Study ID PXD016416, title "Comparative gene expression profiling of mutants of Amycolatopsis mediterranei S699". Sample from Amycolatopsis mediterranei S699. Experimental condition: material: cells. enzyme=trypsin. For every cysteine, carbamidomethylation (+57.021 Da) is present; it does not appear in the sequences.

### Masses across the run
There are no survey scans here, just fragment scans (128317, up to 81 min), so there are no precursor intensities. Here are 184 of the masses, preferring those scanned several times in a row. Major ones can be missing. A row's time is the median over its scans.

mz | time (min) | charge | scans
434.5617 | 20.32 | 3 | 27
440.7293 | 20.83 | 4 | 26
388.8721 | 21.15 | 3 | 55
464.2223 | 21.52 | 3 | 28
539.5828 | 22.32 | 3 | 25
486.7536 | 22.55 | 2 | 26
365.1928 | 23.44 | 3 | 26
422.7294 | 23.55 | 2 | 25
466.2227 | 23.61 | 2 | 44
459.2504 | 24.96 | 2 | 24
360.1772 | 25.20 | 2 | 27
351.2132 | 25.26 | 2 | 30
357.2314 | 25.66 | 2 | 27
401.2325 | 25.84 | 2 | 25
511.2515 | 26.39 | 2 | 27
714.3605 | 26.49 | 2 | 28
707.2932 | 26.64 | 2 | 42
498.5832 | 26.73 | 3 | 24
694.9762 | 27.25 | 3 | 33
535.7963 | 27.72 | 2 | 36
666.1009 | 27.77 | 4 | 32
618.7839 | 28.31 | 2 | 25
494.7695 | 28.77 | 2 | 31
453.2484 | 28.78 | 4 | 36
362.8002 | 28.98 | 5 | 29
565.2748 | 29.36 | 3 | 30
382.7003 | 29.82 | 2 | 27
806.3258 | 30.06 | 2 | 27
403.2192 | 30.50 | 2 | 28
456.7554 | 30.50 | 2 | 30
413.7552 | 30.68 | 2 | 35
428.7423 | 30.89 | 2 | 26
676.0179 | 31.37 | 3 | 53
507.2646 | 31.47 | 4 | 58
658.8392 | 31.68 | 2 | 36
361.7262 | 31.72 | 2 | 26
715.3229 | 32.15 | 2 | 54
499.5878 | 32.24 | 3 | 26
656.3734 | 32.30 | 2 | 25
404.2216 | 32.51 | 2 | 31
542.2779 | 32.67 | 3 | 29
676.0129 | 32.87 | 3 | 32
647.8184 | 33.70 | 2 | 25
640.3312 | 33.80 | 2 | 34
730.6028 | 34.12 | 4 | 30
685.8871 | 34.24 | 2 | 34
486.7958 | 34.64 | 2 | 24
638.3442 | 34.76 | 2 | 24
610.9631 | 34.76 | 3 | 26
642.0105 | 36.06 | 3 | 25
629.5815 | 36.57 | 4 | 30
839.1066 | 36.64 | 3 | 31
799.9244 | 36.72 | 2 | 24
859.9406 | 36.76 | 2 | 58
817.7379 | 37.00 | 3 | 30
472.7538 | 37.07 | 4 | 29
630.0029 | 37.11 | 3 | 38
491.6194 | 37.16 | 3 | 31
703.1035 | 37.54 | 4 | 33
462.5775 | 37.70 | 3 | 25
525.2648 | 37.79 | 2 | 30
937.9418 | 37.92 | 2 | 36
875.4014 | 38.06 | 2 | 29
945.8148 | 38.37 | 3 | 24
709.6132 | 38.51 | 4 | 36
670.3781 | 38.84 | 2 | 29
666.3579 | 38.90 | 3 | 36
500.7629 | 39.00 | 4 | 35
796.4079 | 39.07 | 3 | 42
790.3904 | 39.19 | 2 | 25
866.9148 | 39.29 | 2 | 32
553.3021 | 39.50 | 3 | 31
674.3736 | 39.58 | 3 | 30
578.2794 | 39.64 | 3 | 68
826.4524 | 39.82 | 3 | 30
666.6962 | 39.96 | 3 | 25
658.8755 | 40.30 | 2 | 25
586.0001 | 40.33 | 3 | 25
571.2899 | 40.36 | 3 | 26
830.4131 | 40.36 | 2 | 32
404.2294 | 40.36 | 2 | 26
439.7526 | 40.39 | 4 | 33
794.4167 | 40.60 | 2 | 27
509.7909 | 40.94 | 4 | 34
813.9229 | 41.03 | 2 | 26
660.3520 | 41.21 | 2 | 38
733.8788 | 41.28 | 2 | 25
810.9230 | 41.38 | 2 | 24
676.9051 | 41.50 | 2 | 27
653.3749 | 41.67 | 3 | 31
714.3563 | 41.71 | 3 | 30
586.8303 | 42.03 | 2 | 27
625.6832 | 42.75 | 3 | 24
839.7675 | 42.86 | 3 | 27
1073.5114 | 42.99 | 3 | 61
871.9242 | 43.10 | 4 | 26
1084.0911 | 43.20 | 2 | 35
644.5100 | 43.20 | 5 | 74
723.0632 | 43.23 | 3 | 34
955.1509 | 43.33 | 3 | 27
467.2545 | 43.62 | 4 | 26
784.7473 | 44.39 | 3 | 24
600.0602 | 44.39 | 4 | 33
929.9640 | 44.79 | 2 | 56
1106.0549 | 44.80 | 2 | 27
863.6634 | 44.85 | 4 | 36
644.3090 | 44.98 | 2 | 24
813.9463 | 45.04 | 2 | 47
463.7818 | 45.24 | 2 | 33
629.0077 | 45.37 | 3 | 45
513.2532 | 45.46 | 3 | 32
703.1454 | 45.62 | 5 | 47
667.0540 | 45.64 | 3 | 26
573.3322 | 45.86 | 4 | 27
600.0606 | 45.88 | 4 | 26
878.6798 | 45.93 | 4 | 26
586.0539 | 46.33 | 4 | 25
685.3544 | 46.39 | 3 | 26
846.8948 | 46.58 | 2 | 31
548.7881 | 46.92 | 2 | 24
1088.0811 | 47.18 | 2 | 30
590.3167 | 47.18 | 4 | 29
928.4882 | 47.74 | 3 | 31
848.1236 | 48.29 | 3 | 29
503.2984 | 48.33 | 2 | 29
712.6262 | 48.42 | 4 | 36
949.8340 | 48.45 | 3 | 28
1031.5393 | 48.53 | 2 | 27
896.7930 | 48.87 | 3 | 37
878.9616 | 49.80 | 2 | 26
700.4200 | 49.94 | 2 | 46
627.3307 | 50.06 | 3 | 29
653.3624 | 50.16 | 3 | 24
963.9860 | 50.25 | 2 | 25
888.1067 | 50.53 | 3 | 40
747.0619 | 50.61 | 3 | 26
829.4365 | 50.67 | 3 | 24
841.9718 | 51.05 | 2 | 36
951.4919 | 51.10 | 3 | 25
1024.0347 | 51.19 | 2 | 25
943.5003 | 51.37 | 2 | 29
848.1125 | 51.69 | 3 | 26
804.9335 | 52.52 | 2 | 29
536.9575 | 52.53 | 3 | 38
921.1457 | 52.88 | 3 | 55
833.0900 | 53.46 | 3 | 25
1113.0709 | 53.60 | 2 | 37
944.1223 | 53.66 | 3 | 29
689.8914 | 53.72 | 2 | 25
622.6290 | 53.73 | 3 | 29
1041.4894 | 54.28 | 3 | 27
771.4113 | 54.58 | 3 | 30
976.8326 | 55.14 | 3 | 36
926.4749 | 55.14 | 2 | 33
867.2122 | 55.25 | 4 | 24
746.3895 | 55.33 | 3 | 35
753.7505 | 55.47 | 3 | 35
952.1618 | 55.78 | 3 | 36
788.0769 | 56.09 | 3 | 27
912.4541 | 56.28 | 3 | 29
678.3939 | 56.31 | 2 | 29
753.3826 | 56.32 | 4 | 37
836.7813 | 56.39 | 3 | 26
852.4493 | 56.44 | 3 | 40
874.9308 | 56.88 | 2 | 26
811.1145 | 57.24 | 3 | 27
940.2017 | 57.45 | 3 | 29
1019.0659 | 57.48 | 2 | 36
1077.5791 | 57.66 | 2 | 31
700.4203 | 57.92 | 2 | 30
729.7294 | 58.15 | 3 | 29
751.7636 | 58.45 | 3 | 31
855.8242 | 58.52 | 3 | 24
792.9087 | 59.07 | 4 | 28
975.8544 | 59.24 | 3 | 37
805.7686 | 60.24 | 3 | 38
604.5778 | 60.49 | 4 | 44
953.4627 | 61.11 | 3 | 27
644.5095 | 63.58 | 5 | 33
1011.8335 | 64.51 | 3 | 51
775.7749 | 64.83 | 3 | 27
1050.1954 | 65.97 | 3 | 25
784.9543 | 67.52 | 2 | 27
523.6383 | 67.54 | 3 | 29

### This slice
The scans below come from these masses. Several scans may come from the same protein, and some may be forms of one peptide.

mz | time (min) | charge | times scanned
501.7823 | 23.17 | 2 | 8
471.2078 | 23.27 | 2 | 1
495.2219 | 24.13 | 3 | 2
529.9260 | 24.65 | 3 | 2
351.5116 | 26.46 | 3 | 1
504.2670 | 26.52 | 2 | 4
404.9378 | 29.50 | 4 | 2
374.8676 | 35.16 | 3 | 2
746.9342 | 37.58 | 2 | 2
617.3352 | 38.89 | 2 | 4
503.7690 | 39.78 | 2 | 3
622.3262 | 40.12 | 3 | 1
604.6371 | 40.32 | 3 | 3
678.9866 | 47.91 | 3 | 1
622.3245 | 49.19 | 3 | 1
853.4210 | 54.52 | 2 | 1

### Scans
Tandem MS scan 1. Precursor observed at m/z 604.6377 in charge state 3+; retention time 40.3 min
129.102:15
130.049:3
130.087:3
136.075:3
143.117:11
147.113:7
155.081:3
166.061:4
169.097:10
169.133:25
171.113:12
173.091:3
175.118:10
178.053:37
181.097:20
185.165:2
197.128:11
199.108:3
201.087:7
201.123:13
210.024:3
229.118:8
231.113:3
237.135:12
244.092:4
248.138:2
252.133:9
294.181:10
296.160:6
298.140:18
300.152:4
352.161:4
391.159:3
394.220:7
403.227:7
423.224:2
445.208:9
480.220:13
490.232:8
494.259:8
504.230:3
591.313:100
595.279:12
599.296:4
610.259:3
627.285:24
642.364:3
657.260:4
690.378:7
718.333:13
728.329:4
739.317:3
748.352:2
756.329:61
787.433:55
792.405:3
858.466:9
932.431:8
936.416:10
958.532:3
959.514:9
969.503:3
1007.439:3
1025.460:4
What each peak is: 147.113 (y_1) | 294.181 (y_2) | 423.224 (y_3) | 494.259 (y_4) | 591.313 (y_5) | 296.160 (y_5^2) | 690.378 (y_6) | 787.433 (y_7) | 394.220 (y_7^2) | 858.466 (y_8) | 959.514 (y_9) | 237.135 (b_2) | 352.161 (b_3) | 480.220 (b_4) | 627.285 (b_5) | 756.329 (b_6) | 1025.460 (b_9) | 129.102 (y_1-H2O) | 130.087 (y_1-NH3) | 610.259 (b_5-NH3) | 936.416 (b_8-H2O) | 504.230 (b_9-H2O^2) | 599.296 (a_5) | 155.081 (internal-TA-H2O) | 169.097 (internal-AP) | 169.133 (internal-PV-CO) | 171.113 (internal-PT-CO) | 173.091 (internal-TA) | 181.097 (internal-PT-H2O) | 197.128 (internal-PV) | 199.108 (internal-PT) | 201.087 (internal-AE) | 244.092 (internal-DQ) | 298.140 (internal-PAE) | 391.159 (internal-DQF) | 445.208 (internal-PAEF)
Match: VHDQFEPTAPVPAEFK
Confidence in the match: confident
Alternative assignments: none close
Source protein: ABC transporter substrate-binding protein (RAM_46490, A0A9R0P7F7)

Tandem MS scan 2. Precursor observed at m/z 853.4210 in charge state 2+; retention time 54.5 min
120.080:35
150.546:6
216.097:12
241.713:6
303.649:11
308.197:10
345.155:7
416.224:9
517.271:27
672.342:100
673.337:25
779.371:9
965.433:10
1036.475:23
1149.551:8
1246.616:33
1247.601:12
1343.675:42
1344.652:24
What each peak is: 416.224 (y_4) | 517.271 (y_5) | 779.371 (y_7) | 965.433 (y_8) | 1036.475 (y_9) | 1149.551 (y_10) | 1246.616 (y_11) | 1343.675 (y_12) | 672.342 (y_12^2) | 216.097 (b_3) | 345.155 (b_4-H2O) | 308.197 (internal-PPL) | 120.080 (immonium F)
Match: GGTFPPLAWFDTPSGR
Confidence in the match: confident
Alternative assignments: none close
Source protein: ESX secretion-associated protein EspG (RAM_01185, A0A9R0NQF2)

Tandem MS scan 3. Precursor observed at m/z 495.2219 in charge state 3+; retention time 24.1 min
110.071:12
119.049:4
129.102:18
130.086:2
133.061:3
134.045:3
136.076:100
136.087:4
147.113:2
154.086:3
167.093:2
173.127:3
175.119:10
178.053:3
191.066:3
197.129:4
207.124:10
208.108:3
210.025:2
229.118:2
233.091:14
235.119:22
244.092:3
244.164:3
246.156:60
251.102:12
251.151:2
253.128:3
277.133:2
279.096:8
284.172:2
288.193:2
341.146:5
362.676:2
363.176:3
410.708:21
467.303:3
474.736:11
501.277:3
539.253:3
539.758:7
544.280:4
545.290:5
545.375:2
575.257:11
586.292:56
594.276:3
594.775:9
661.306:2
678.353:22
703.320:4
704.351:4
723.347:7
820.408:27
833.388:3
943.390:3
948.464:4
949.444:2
What each peak is: 175.119 (y_1) | 246.156 (y_2) | 586.292 (y_5) | 723.347 (y_6) | 820.408 (y_7) | 410.708 (y_7^2) | 948.464 (y_9) | 474.736 (y_9^2) | 539.253 (y_10^2) | 279.096 (b_2) | 594.276 (y_11-H2O^2) | 594.775 (y_11-NH3^2) | 251.102 (a_2) | 207.124 (internal-PH-CO) | 235.119 (internal-PH) | 244.092 (internal-DQ) | 341.146 (internal-PQD) | 363.176 (internal-HPQ) | 575.257 (internal-PHPQD) | 110.071 (immonium H) | 136.076 (immonium Y)
Match: YDQEGAPHPQDAR
Confidence in the match: confident
Alternative assignments: none close
Source protein: Glutamine synthetase-like protein (RAM_11710, A0A9R0NUC6)

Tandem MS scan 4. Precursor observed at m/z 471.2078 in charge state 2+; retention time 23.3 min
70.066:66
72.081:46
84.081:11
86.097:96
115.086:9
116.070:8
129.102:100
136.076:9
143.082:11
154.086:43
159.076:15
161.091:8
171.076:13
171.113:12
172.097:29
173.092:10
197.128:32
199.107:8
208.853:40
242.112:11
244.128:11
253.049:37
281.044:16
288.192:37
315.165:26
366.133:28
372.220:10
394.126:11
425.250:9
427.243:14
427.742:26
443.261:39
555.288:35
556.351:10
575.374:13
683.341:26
What each peak is: none
Match: none found

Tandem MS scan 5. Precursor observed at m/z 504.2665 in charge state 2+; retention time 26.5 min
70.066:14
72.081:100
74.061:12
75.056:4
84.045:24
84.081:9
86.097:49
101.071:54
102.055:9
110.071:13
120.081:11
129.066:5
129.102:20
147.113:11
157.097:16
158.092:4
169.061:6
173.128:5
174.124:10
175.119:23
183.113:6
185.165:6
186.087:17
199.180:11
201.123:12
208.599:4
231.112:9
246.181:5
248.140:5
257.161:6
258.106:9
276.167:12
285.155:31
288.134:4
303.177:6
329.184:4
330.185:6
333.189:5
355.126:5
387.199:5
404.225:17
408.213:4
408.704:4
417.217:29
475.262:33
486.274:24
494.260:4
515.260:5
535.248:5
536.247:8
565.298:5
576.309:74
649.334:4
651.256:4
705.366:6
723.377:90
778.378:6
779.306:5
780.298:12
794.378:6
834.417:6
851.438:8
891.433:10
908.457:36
What each peak is: 175.119 (y_1) | 276.167 (y_2) | 404.225 (y_3) | 475.262 (y_4) | 576.309 (y_5) | 723.377 (y_6) | 851.438 (y_7) | 908.457 (y_8) | 157.097 (b_2) | 285.155 (b_3) | 158.092 (y_1-NH3) | 387.199 (y_3-NH3) | 705.366 (y_6-H2O) | 834.417 (y_7-NH3) | 417.217 (y_7-H2O^2) | 891.433 (y_8-NH3) | 515.260 (b_5-H2O) | 129.102 (a_2) | 257.161 (a_3) | 186.087 (internal-GQ) | 72.081 (immonium V) | 74.061 (immonium T) | 84.045 (immonium Q-NH3) | 101.071 (immonium Q) | 120.081 (immonium F)
Match: VGQFTAQTR
Confidence in the match: confident
Alternative assignments: none close
Source protein: ESX secretion-associated protein EspG (RAM_01185, A0A9R0NQF2)

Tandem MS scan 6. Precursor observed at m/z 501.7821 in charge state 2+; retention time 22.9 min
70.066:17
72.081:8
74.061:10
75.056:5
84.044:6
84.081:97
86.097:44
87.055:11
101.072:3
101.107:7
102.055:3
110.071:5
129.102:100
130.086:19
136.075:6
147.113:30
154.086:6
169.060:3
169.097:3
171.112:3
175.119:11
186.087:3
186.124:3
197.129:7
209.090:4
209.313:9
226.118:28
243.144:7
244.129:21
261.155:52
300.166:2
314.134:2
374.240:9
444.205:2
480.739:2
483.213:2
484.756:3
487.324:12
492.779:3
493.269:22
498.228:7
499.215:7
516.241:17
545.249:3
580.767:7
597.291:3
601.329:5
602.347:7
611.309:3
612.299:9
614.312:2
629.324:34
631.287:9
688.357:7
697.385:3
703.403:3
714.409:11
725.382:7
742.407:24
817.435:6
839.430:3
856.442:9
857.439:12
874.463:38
What each peak is: 147.113 (y_1) | 261.155 (y_2) | 374.240 (y_3) | 487.324 (y_4) | 602.347 (y_5) | 703.403 (y_6) | 817.435 (y_7) | 874.463 (y_8) | 186.124 (b_2) | 300.166 (b_3) | 516.241 (b_5) | 629.324 (b_6) | 742.407 (b_7) | 856.442 (b_8) | 129.102 (y_1-H2O) | 130.086 (y_1-NH3) | 243.144 (y_2-H2O) | 244.129 (y_2-NH3) | 857.439 (y_8-NH3) | 169.097 (b_2-NH3) | 498.228 (b_5-H2O) | 499.215 (b_5-NH3) | 611.309 (b_6-H2O) | 612.299 (b_6-NH3) | 725.382 (b_7-NH3) | 839.430 (b_8-NH3) | 101.107 (a_1) | 601.329 (a_6) | 714.409 (a_7) | 492.779 (p-H2O^2) | 493.269 (p-NH3^2) | 444.205 (internal-NTDL) | 74.061 (immonium T) | 84.081 (immonium K-NH3) | 86.097 (immonium L/I) | 87.055 (immonium N)
Match: KGNTDLINK
Confidence in the match: confident
Alternative assignments: none close
Source protein: ABC transporter substrate-binding protein (RAM_46490, A0A9R0P7F7)

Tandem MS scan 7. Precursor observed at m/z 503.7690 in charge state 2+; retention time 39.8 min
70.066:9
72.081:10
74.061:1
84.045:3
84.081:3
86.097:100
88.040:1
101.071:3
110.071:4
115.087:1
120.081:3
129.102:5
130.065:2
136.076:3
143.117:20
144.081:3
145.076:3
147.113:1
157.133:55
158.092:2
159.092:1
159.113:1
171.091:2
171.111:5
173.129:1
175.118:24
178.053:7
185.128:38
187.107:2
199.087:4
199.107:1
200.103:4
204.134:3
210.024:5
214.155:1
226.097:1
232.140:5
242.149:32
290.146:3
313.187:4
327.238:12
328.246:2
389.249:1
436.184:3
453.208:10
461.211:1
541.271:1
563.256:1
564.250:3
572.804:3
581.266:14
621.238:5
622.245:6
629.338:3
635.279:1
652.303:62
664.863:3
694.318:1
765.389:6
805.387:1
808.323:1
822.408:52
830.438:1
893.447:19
What each peak is: 175.118 (y_1) | 290.146 (y_2) | 453.208 (y_3) | 581.266 (y_4) | 652.303 (y_5) | 765.389 (y_6) | 822.408 (y_7) | 893.447 (y_8) | 185.128 (b_2) | 242.149 (b_3) | 158.092 (y_1-NH3) | 436.184 (y_3-NH3) | 563.256 (y_4-H2O) | 635.279 (y_5-NH3) | 805.387 (y_7-NH3) | 157.133 (a_2) | 214.155 (a_3) | 143.117 (internal-GI-CO) | 171.111 (internal-GI) | 200.103 (internal-AQ) | 313.187 (internal-IAQ) | 84.045 (immonium Q-NH3) | 86.097 (immonium L/I) | 88.040 (immonium D) | 101.071 (immonium Q) | 136.076 (immonium Y)
Match: LAGIAQYDR
Confidence in the match: confident
Alternative assignments: none close
Source protein: Acetyltransferase (RAM_06725, A0A9R0NSJ2)

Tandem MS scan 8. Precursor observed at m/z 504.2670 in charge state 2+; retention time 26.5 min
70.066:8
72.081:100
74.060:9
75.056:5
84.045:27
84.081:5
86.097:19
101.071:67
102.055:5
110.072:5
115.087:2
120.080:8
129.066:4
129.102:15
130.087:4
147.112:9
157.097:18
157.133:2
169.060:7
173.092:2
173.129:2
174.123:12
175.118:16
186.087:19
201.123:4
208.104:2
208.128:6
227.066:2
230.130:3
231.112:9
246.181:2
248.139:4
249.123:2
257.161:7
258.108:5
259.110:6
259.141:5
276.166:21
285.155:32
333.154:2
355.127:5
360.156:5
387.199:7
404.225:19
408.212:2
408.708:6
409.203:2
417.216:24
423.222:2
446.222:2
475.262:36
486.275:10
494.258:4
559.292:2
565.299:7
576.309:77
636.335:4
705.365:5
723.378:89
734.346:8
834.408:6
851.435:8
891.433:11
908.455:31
The same precursor as scan 5 and at about the same time. Recurring here: scan 5's y_1, y_2, y_3, y_4, y_5, y_6, y_7 and y_8.
What each peak is: 175.118 (y_1) | 276.166 (y_2) | 404.225 (y_3) | 475.262 (y_4) | 576.309 (y_5) | 723.378 (y_6) | 851.435 (y_7) | 908.455 (y_8) | 157.097 (b_2) | 285.155 (b_3) | 259.141 (y_2-NH3) | 387.199 (y_3-NH3) | 705.365 (y_6-H2O) | 834.408 (y_7-NH3) | 417.216 (y_7-H2O^2) | 891.433 (y_8-NH3) | 446.222 (y_8-NH3^2) | 129.102 (a_2) | 257.161 (a_3) | 173.092 (internal-TA) | 186.087 (internal-GQ) | 231.112 (internal-FT-H2O) | 249.123 (internal-FT) | 333.154 (internal-GQF) | 72.081 (immonium V) | 74.060 (immonium T) | 84.045 (immonium Q-NH3) | 101.071 (immonium Q) | 120.080 (immonium F)
Match: VGQFTAQTR
Confidence in the match: confident
Alternative assignments: none close
Source protein: ESX secretion-associated protein EspG (RAM_01185, A0A9R0NQF2)

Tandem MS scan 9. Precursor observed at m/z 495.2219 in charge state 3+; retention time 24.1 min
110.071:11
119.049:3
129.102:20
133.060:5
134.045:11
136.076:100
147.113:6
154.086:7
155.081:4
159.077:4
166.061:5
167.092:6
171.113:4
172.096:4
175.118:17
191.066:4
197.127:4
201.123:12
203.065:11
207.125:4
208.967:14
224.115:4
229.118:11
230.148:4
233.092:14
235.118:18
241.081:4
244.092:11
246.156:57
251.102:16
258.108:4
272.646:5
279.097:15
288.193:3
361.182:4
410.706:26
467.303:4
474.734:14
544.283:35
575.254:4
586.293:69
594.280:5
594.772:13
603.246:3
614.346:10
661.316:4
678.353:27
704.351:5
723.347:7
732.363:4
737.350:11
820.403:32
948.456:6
The same precursor as scan 3 and at about the same time. Recurring here: scan 3's y_1, y_2, y_5, y_6, y_7, y_7^2, y_9 and y_9^2.
What each peak is: 175.118 (y_1) | 246.156 (y_2) | 361.182 (y_3) | 586.293 (y_5) | 723.347 (y_6) | 820.403 (y_7) | 410.706 (y_7^2) | 948.456 (y_9) | 474.734 (y_9^2) | 279.097 (b_2) | 594.280 (y_11-H2O^2) | 594.772 (y_11-NH3^2) | 251.102 (a_2) | 207.125 (internal-PH-CO) | 235.118 (internal-PH) | 244.092 (internal-DQ) | 258.108 (internal-QE) | 575.254 (internal-PHPQD) | 110.071 (immonium H) | 136.076 (immonium Y)
Match: YDQEGAPHPQDAR
Confidence in the match: confident
Alternative assignments: none close
Source protein: Glutamine synthetase-like protein (RAM_11710, A0A9R0NUC6)

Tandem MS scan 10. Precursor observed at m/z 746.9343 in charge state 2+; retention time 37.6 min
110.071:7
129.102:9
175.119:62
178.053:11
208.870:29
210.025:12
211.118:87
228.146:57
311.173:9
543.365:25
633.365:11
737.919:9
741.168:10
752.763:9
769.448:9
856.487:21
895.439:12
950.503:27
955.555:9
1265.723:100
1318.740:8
What each peak is: none
Match: no reliable match

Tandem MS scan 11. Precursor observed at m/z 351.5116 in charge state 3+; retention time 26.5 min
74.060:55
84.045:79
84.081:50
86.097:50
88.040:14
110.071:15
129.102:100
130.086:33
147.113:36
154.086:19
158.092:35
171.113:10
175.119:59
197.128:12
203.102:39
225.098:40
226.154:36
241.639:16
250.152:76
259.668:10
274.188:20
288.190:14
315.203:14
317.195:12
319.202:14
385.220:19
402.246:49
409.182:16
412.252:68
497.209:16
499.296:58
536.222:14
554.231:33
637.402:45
What each peak is: 175.119 (y_1) | 274.188 (y_2) | 402.246 (y_3) | 499.296 (y_4) | 250.152 (y_4^2) | 225.098 (b_2) | 497.209 (b_6) | 554.231 (b_7) | 158.092 (y_1-NH3) | 385.220 (y_3-NH3) | 241.639 (y_4-NH3^2) | 536.222 (b_7-H2O) | 84.045 (immonium Q-NH3) | 110.071 (immonium H)
Match: SHSGAGGPQVR
Confidence in the match: confident
Alternative assignments: none close
Source protein: ESX secretion-associated protein EspG (RAM_01185, A0A9R0NQF2)

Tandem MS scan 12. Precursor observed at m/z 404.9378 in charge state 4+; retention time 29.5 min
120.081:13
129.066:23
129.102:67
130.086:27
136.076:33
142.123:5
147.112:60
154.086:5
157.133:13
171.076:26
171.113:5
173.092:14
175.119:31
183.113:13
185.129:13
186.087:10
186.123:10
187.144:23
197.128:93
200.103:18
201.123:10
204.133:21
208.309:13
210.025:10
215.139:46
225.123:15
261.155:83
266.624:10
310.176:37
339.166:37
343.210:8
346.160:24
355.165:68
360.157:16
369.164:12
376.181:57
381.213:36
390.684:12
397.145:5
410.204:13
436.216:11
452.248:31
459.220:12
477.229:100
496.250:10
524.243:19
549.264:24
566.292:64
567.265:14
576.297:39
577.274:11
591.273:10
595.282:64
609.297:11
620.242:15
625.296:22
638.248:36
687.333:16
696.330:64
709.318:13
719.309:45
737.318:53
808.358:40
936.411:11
What each peak is: none
Match: no peptide assigned

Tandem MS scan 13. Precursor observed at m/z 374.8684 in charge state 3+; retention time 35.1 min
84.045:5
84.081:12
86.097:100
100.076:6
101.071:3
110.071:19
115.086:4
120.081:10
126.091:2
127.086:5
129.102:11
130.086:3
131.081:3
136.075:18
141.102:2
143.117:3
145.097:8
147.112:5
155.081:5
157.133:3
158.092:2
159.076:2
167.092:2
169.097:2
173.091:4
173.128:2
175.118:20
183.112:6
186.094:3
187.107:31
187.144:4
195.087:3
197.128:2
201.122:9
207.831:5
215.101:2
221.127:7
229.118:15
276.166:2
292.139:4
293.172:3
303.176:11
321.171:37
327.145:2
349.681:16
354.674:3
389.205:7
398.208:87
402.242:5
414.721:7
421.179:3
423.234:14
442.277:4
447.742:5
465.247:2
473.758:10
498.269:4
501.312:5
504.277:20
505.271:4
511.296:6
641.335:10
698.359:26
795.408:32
What each peak is: none
Match: unknown

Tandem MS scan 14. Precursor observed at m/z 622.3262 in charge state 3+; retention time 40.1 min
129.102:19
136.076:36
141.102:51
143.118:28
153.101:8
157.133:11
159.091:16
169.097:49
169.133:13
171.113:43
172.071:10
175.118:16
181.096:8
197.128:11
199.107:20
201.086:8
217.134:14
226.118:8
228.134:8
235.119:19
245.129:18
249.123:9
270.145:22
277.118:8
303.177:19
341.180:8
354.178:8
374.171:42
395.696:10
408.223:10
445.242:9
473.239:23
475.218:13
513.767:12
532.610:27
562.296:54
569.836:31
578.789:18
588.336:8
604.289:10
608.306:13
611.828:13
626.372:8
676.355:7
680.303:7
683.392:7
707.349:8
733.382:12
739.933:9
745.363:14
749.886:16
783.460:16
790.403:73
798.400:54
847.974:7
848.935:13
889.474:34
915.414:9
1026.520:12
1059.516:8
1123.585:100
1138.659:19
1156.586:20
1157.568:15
What each peak is: 175.118 (y_1) | 303.177 (y_2) | 733.382 (y_6) | 790.403 (y_7) | 889.474 (y_8) | 445.242 (y_8^2) | 513.767 (y_9^2) | 1123.585 (y_10) | 562.296 (y_10^2) | 611.828 (y_11^2) | 676.355 (y_12^2) | 749.886 (y_13^2) | 532.610 (y_14^3) | 848.935 (y_15^2) | 169.097 (b_2) | 270.145 (b_3) | 608.306 (b_12-H2O^2) | 141.102 (a_2) | 169.133 (internal-VP-CO) | 171.113 (internal-PT-CO) | 181.096 (internal-PT-H2O) | 197.128 (internal-VP) | 199.107 (internal-PT) | 217.134 (internal-PF-CO) | 235.119 (internal-PH) | 245.129 (internal-PF) | 249.123 (internal-FE-CO) | 277.118 (internal-FE) | 374.171 (internal-PFE) | 473.239 (internal-PFEV) | 475.218 (internal-TPFE) | 707.349 (internal-PFEVPH)
Match: APTPFEVPHVGTTVEQR
Confidence in the match: confident
Alternative assignments: none close
Source protein: ESX secretion-associated protein EspG (RAM_01185, A0A9R0NQF2)

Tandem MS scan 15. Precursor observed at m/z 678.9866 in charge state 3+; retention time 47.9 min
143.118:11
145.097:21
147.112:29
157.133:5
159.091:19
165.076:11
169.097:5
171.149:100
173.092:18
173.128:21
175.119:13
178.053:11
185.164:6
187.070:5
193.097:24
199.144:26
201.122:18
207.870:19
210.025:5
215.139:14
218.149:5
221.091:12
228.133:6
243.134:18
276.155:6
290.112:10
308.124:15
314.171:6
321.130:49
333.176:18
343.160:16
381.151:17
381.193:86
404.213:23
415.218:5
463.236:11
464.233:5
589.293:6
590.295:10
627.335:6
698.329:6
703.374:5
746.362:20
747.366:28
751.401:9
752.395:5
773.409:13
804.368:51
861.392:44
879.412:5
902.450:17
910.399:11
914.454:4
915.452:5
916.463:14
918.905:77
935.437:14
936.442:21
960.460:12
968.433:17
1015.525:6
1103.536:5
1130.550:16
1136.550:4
What each peak is: 147.112 (y_1) | 276.155 (y_2) | 333.176 (y_3) | 404.213 (y_4) | 590.295 (y_5) | 703.374 (y_6) | 698.329 (y_11^2) | 804.368 (y_13^2) | 861.392 (y_14^2) | 918.905 (y_15^2) | 968.433 (y_16^2) | 199.144 (b_2) | 314.171 (b_3) | 171.149 (a_2) | 159.091 (immonium W)
Match: VVDNPDEDRYELWAGEK
Confidence in the match: confident
Alternative assignments: none close
Source protein: Acetyltransferase (RAM_06725, A0A9R0NSJ2)

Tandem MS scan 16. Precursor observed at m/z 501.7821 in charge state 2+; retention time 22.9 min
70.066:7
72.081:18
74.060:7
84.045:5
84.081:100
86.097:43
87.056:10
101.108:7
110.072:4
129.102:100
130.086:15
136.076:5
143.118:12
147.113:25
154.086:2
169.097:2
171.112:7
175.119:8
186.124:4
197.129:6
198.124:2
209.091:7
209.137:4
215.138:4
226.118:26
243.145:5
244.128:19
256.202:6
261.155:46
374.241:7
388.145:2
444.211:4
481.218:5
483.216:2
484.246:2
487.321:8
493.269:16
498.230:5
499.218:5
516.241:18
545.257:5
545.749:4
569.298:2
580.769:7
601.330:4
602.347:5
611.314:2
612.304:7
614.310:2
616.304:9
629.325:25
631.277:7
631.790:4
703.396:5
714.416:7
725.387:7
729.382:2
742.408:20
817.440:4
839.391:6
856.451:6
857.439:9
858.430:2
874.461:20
Same precursor as scan 6 and at about the same time. Shared peaks include that scan's y_1, y_2, y_3, y_4, y_5, y_6, y_7 and y_8.
What each peak is: 147.113 (y_1) | 261.155 (y_2) | 374.241 (y_3) | 487.321 (y_4) | 602.347 (y_5) | 703.396 (y_6) | 817.440 (y_7) | 874.461 (y_8) | 186.124 (b_2) | 516.241 (b_5) | 629.325 (b_6) | 742.408 (b_7) | 856.451 (b_8) | 129.102 (y_1-H2O) | 130.086 (y_1-NH3) | 243.145 (y_2-H2O) | 244.128 (y_2-NH3) | 857.439 (y_8-NH3) | 169.097 (b_2-NH3) | 498.230 (b_5-H2O) | 499.218 (b_5-NH3) | 611.314 (b_6-H2O) | 612.304 (b_6-NH3) | 725.387 (b_7-NH3) | 101.108 (a_1) | 601.330 (a_6) | 714.416 (a_7) | 493.269 (p-NH3^2) | 388.145 (internal-GNTD) | 444.211 (internal-NTDL) | 74.060 (immonium T) | 84.081 (immonium K-NH3) | 86.097 (immonium L/I) | 87.056 (immonium N)
Match: KGNTDLINK
Confidence in the match: confident
Alternative assignments: none close
Source protein: ABC transporter substrate-binding protein (RAM_46490, A0A9R0P7F7)

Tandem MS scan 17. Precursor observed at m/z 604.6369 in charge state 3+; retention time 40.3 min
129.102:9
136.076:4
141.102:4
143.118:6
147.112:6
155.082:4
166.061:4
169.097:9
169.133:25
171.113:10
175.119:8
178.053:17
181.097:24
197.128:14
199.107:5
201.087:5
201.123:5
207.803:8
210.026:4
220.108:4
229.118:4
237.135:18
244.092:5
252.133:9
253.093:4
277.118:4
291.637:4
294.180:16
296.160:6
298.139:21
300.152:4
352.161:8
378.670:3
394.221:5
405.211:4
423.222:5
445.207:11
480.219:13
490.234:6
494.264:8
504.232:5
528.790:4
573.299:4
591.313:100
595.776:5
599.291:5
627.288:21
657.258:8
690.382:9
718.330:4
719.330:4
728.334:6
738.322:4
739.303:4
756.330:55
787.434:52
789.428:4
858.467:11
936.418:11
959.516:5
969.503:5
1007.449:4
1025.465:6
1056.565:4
The same precursor as scan 1 and at about the same time. Shared peaks include scan 1's y_4, y_5, y_5^2, y_6, y_7, y_7^2, y_8 and y_9.
What each peak is: 147.112 (y_1) | 294.180 (y_2) | 423.222 (y_3) | 494.264 (y_4) | 591.313 (y_5) | 296.160 (y_5^2) | 690.382 (y_6) | 787.434 (y_7) | 394.221 (y_7^2) | 858.467 (y_8) | 959.516 (y_9) | 1056.565 (y_10) | 528.790 (y_10^2) | 237.135 (b_2) | 352.161 (b_3) | 480.219 (b_4) | 627.288 (b_5) | 756.330 (b_6) | 378.670 (b_6^2) | 1025.465 (b_9) | 129.102 (y_1-H2O) | 405.211 (y_3-H2O) | 573.299 (y_5-H2O) | 738.322 (b_6-H2O) | 739.303 (b_6-NH3) | 936.418 (b_8-H2O) | 1007.449 (b_9-H2O) | 504.232 (b_9-H2O^2) | 599.291 (a_5) | 728.334 (a_6) | 141.102 (internal-AP-CO) | 169.097 (internal-AP) | 169.133 (internal-PV-CO) | 171.113 (internal-PT-CO) | 181.097 (internal-PT-H2O) | 197.128 (internal-PV) | 199.107 (internal-PT) | 201.087 (internal-AE) | 244.092 (internal-DQ) | 253.093 (internal-HD) | 277.118 (internal-FE) | 298.139 (internal-PAE) | 445.207 (internal-PAEF)
Match: VHDQFEPTAPVPAEFK
Confidence in the match: confident
Alternative assignments: none close
Source protein: ABC transporter substrate-binding protein (RAM_46490, A0A9R0P7F7)

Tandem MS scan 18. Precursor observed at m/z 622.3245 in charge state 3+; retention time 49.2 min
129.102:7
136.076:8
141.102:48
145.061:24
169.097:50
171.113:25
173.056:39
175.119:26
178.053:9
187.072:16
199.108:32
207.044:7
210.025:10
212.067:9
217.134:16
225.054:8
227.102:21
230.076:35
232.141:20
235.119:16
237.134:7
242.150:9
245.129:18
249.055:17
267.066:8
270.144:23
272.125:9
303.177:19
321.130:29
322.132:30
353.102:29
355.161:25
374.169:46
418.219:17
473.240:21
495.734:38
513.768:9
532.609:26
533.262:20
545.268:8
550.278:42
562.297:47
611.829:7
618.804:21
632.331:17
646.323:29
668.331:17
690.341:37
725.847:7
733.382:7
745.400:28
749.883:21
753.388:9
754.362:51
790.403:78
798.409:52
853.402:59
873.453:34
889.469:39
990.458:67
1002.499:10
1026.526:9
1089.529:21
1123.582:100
Same precursor as scan 14, but 9 min later. The peaks in common include scan 14's y_7, y_8, y_9^2, y_10, y_10^2, y_11^2, y_13^2 and y_14^3.
What each peak is: 175.119 (y_1) | 303.177 (y_2) | 632.331 (y_5) | 733.382 (y_6) | 790.403 (y_7) | 889.469 (y_8) | 1026.526 (y_9) | 513.768 (y_9^2) | 1123.582 (y_10) | 562.297 (y_10^2) | 611.829 (y_11^2) | 749.883 (y_13^2) | 798.409 (y_14^2) | 532.609 (y_14^3) | 169.097 (b_2) | 270.144 (b_3) | 141.102 (a_2) | 242.150 (a_3) | 374.169 (internal-PFE) | 473.240 (internal-PFEV)
Match: APTPFEVPHVGTTVEQR
Confidence in the match: confident
Alternative assignments: none close
Source protein: ESX secretion-associated protein EspG (RAM_01185, A0A9R0NQF2)

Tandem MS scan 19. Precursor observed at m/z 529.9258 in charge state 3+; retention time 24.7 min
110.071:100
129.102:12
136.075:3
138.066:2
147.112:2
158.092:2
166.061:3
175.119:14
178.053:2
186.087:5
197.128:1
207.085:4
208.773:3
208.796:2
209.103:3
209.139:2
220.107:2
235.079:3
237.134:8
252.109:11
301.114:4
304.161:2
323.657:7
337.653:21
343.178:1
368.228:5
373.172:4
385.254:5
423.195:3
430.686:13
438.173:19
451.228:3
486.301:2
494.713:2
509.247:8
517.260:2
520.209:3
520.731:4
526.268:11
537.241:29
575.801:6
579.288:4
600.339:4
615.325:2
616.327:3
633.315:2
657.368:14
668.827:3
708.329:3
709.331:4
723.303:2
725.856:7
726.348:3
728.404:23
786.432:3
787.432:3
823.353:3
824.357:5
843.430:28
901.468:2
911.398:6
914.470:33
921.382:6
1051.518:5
What each peak is: 175.119 (y_1) | 385.254 (y_3) | 486.301 (y_4) | 600.339 (y_5) | 657.368 (y_6) | 728.404 (y_7) | 843.430 (y_8) | 914.470 (y_9) | 1051.518 (y_10) | 526.268 (y_10^2) | 575.801 (y_11^2) | 633.315 (y_12^2) | 668.827 (y_13^2) | 725.856 (y_14^2) | 252.109 (b_2) | 438.173 (b_4) | 537.241 (b_5) | 337.653 (b_6^2) | 373.172 (b_7^2) | 430.686 (b_8^2) | 494.713 (b_10^2) | 158.092 (y_1-NH3) | 368.228 (y_3-NH3) | 517.260 (y_10-H2O^2) | 235.079 (b_2-NH3) | 520.209 (b_5-NH3) | 509.247 (a_5) | 186.087 (internal-NA) | 209.103 (internal-HA) | 209.139 (internal-VH-CO) | 237.134 (internal-VH) | 301.114 (internal-NAD) | 423.195 (internal-ADVH) | 110.071 (immonium H)
Match: HNADVHADAGNTPIR
Confidence in the match: confident
Alternative assignments: none close
Source protein: Release factor glutamine methyltransferase (prmC, A0A9R0UD19)
Probable co-eluting peptide: M[Oxidation]SDEQFER/2 at m/z 529.22, with 304.161 (y_2) | 451.228 (y_3) | 579.288 (y_4) | 708.329 (y_5) | 823.353 (y_6)

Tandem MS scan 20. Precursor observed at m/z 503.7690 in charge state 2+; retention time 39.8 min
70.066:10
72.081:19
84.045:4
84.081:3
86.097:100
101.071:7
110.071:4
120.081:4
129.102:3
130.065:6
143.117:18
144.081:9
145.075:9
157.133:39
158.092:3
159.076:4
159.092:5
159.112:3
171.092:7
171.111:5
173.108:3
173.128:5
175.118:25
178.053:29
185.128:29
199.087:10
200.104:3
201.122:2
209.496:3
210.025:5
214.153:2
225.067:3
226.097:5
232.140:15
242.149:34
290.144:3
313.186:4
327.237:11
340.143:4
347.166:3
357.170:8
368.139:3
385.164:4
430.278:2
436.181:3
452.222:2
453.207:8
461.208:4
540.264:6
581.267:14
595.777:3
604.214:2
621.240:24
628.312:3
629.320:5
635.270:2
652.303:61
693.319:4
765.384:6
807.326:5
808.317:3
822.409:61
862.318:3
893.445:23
Same precursor as scan 7 and at about the same time. Shared peaks include that scan's y_1, y_2, y_3, y_4, y_5, y_6, y_7 and y_8.
What each peak is: 175.118 (y_1) | 290.144 (y_2) | 453.207 (y_3) | 581.267 (y_4) | 652.303 (y_5) | 765.384 (y_6) | 822.409 (y_7) | 893.445 (y_8) | 185.128 (b_2) | 242.149 (b_3) | 158.092 (y_1-NH3) | 436.181 (y_3-NH3) | 157.133 (a_2) | 214.153 (a_3) | 143.117 (internal-GI-CO) | 171.111 (internal-GI) | 200.104 (internal-AQ) | 313.186 (internal-IAQ) | 84.045 (immonium Q-NH3) | 86.097 (immonium L/I) | 101.071 (immonium Q)
Match: LAGIAQYDR
Confidence in the match: confident
Alternative assignments: none close
Source protein: Acetyltransferase (RAM_06725, A0A9R0NSJ2)

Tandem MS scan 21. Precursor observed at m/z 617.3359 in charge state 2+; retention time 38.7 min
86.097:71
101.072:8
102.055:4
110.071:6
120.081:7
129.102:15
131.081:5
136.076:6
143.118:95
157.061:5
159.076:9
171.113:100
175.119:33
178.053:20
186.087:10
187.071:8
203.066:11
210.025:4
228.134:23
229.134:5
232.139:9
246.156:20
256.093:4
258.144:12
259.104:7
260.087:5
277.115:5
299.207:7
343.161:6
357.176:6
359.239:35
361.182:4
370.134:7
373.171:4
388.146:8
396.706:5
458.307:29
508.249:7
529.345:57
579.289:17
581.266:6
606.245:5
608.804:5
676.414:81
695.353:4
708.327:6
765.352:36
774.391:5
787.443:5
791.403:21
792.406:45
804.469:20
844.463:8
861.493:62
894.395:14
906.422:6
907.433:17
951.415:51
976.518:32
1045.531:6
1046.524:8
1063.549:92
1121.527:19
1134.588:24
What each peak is: 175.119 (y_1) | 246.156 (y_2) | 359.239 (y_3) | 458.307 (y_4) | 529.345 (y_5) | 676.414 (y_6) | 804.469 (y_7) | 861.493 (y_8) | 976.518 (y_9) | 1063.549 (y_10) | 1134.588 (y_11) | 171.113 (b_2) | 258.144 (b_3) | 373.171 (b_4) | 787.443 (y_7-NH3) | 844.463 (y_8-NH3) | 1045.531 (y_10-H2O) | 1046.524 (y_10-NH3) | 143.118 (a_2) | 131.081 (internal-AS-CO) | 159.076 (internal-AS) | 186.087 (internal-GQ) | 203.066 (internal-SD) | 260.087 (internal-SDG) | 388.146 (internal-SDGQ) | 86.097 (immonium L/I) | 101.072 (immonium Q) | 120.081 (immonium F)
Match: VASDGQFAVLAR
Confidence in the match: confident
Alternative assignments: none close
Source protein: ESX secretion-associated protein EspG (RAM_01185, A0A9R0NQF2)
Probable co-eluting peptide: IGLGEGEAFEGR/2 at m/z 617.80, with 232.139 (y_2) | 361.182 (y_3) | 508.249 (y_4) | 579.289 (y_5) | 708.327 (y_6) | 765.352 (y_7) | 894.395 (y_8) | 951.415 (y_9) | 1121.527 (y_11)

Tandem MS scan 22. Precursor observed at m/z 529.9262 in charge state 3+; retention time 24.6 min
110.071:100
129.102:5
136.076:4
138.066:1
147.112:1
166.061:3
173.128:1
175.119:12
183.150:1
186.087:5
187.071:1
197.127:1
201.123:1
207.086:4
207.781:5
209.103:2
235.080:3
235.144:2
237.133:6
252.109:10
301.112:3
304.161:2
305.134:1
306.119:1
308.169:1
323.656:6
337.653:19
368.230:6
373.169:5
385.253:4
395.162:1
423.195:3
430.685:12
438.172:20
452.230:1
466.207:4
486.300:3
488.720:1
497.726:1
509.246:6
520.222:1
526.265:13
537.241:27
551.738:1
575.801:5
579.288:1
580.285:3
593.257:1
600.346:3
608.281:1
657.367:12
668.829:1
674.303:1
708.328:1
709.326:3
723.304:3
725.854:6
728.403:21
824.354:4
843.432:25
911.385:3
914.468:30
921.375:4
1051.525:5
Same precursor as scan 19 and at about the same time. Shared peaks include that scan's y_7, y_8, y_9, y_10, y_10^2, y_11^2, y_13^2 and y_14^2.
What each peak is: 175.119 (y_1) | 385.253 (y_3) | 486.300 (y_4) | 600.346 (y_5) | 657.367 (y_6) | 728.403 (y_7) | 843.432 (y_8) | 914.468 (y_9) | 1051.525 (y_10) | 526.265 (y_10^2) | 575.801 (y_11^2) | 668.829 (y_13^2) | 725.854 (y_14^2) | 252.109 (b_2) | 438.172 (b_4) | 537.241 (b_5) | 674.303 (b_6) | 337.653 (b_6^2) | 373.169 (b_7^2) | 430.685 (b_8^2) | 466.207 (b_9^2) | 551.738 (b_11^2) | 368.230 (y_3-NH3) | 235.144 (y_4-NH3^2) | 235.080 (b_2-NH3) | 305.134 (b_3-H2O) | 306.119 (b_3-NH3) | 593.257 (b_12-H2O^2) | 509.246 (a_5) | 186.087 (internal-NA) | 187.071 (internal-AD) | 209.103 (internal-HA) | 237.133 (internal-VH) | 301.112 (internal-NAD) | 308.169 (internal-VHA) | 423.195 (internal-ADVH) | 110.071 (immonium H)
Match: HNADVHADAGNTPIR
Confidence in the match: confident
Alternative assignments: none close
Source protein: Release factor glutamine methyltransferase (prmC, A0A9R0UD19)

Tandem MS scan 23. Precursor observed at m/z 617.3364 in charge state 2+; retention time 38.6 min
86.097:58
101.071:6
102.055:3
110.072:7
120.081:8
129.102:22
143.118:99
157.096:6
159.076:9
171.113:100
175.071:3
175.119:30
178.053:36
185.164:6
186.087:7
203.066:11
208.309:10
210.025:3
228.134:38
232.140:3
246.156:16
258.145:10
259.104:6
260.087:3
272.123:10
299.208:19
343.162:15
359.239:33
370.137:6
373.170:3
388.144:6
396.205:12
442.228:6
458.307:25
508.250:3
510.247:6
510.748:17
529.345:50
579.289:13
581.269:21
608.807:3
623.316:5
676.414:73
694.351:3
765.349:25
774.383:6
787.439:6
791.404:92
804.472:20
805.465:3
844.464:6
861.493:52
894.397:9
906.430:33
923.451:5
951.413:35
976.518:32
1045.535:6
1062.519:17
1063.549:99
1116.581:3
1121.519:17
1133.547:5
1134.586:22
The same precursor as scan 21 and at about the same time. The peaks in common include that scan's y_4, y_5, y_6, y_7, y_8, y_9, y_10 and y_11.
What each peak is: 175.119 (y_1) | 246.156 (y_2) | 359.239 (y_3) | 458.307 (y_4) | 529.345 (y_5) | 676.414 (y_6) | 804.472 (y_7) | 861.493 (y_8) | 976.518 (y_9) | 1063.549 (y_10) | 1134.586 (y_11) | 171.113 (b_2) | 258.145 (b_3) | 373.170 (b_4) | 787.439 (y_7-NH3) | 844.464 (y_8-NH3) | 1045.535 (y_10-H2O) | 1116.581 (y_11-H2O) | 143.118 (a_2) | 159.076 (internal-AS) | 175.071 (internal-SD-CO) | 186.087 (internal-GQ) | 203.066 (internal-SD) | 260.087 (internal-SDG) | 388.144 (internal-SDGQ) | 86.097 (immonium L/I) | 101.071 (immonium Q) | 120.081 (immonium F)
Match: VASDGQFAVLAR
Confidence in the match: confident
Alternative assignments: none close
Source protein: ESX secretion-associated protein EspG (RAM_01185, A0A9R0NQF2)
Probable co-eluting peptide: VAGVDPLGGYER/2 at m/z 616.82, with 228.134 (b_3) | 442.228 (b_5) | 581.269 (y_5) | 694.351 (y_6) | 791.404 (y_7) | 906.430 (y_8) | 1062.519 (y_10)

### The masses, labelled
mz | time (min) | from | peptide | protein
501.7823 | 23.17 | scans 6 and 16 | KGNTDLINK | ABC transporter substrate-binding protein (A0A9R0P7F7)
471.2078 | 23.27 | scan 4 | not assigned | -
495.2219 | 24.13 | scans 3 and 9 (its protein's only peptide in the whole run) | YDQEGAPHPQDAR | Glutamine synthetase-like protein (A0A9R0NUC6) (rests on one peptide)
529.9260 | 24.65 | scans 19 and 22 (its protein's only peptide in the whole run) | HNADVHADAGNTPIR | prmC (rests on one peptide)
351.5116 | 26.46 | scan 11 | SHSGAGGPQVR | ESX secretion-associated protein EspG (A0A9R0NQF2)
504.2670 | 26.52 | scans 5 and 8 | VGQFTAQTR | ESX secretion-associated protein EspG (A0A9R0NQF2)
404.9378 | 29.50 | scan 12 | not assigned | -
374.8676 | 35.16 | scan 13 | not assigned | -
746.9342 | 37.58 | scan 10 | not assigned | -
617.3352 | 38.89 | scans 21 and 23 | VASDGQFAVLAR | ESX secretion-associated protein EspG (A0A9R0NQF2)
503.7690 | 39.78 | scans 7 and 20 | LAGIAQYDR | Acetyltransferase (A0A9R0NSJ2)
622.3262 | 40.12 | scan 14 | APTPFEVPHVGTTVEQR | ESX secretion-associated protein EspG (A0A9R0NQF2)
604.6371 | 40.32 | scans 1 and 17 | VHDQFEPTAPVPAEFK | ABC transporter substrate-binding protein (A0A9R0P7F7)
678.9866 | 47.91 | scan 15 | VVDNPDEDRYELWAGEK | Acetyltransferase (A0A9R0NSJ2)
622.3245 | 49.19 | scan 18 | APTPFEVPHVGTTVEQR | ESX secretion-associated protein EspG (A0A9R0NQF2)
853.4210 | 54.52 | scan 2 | GGTFPPLAWFDTPSGR | ESX secretion-associated protein EspG (A0A9R0NQF2)

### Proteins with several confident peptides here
- Scans 1, 6, 16 and 17: 2 peptides of ABC transporter substrate-binding protein (RAM_46490, A0A9R0P7F7). These scans cover residues 216-224 and 241-256 of its 259 residues.
- Scans 2, 5, 8, 11, 14, 18, 21 and 23: 5 peptides of ESX secretion-associated protein EspG (RAM_01185, A0A9R0NQF2). These scans cover residues 24-40, 95-106, 170-180 and 193-217 of its 254 residues.
- Scans 7, 15 and 20: 2 peptides of Acetyltransferase (RAM_06725, A0A9R0NSJ2). These scans cover residues 7-32 of its 98 residues.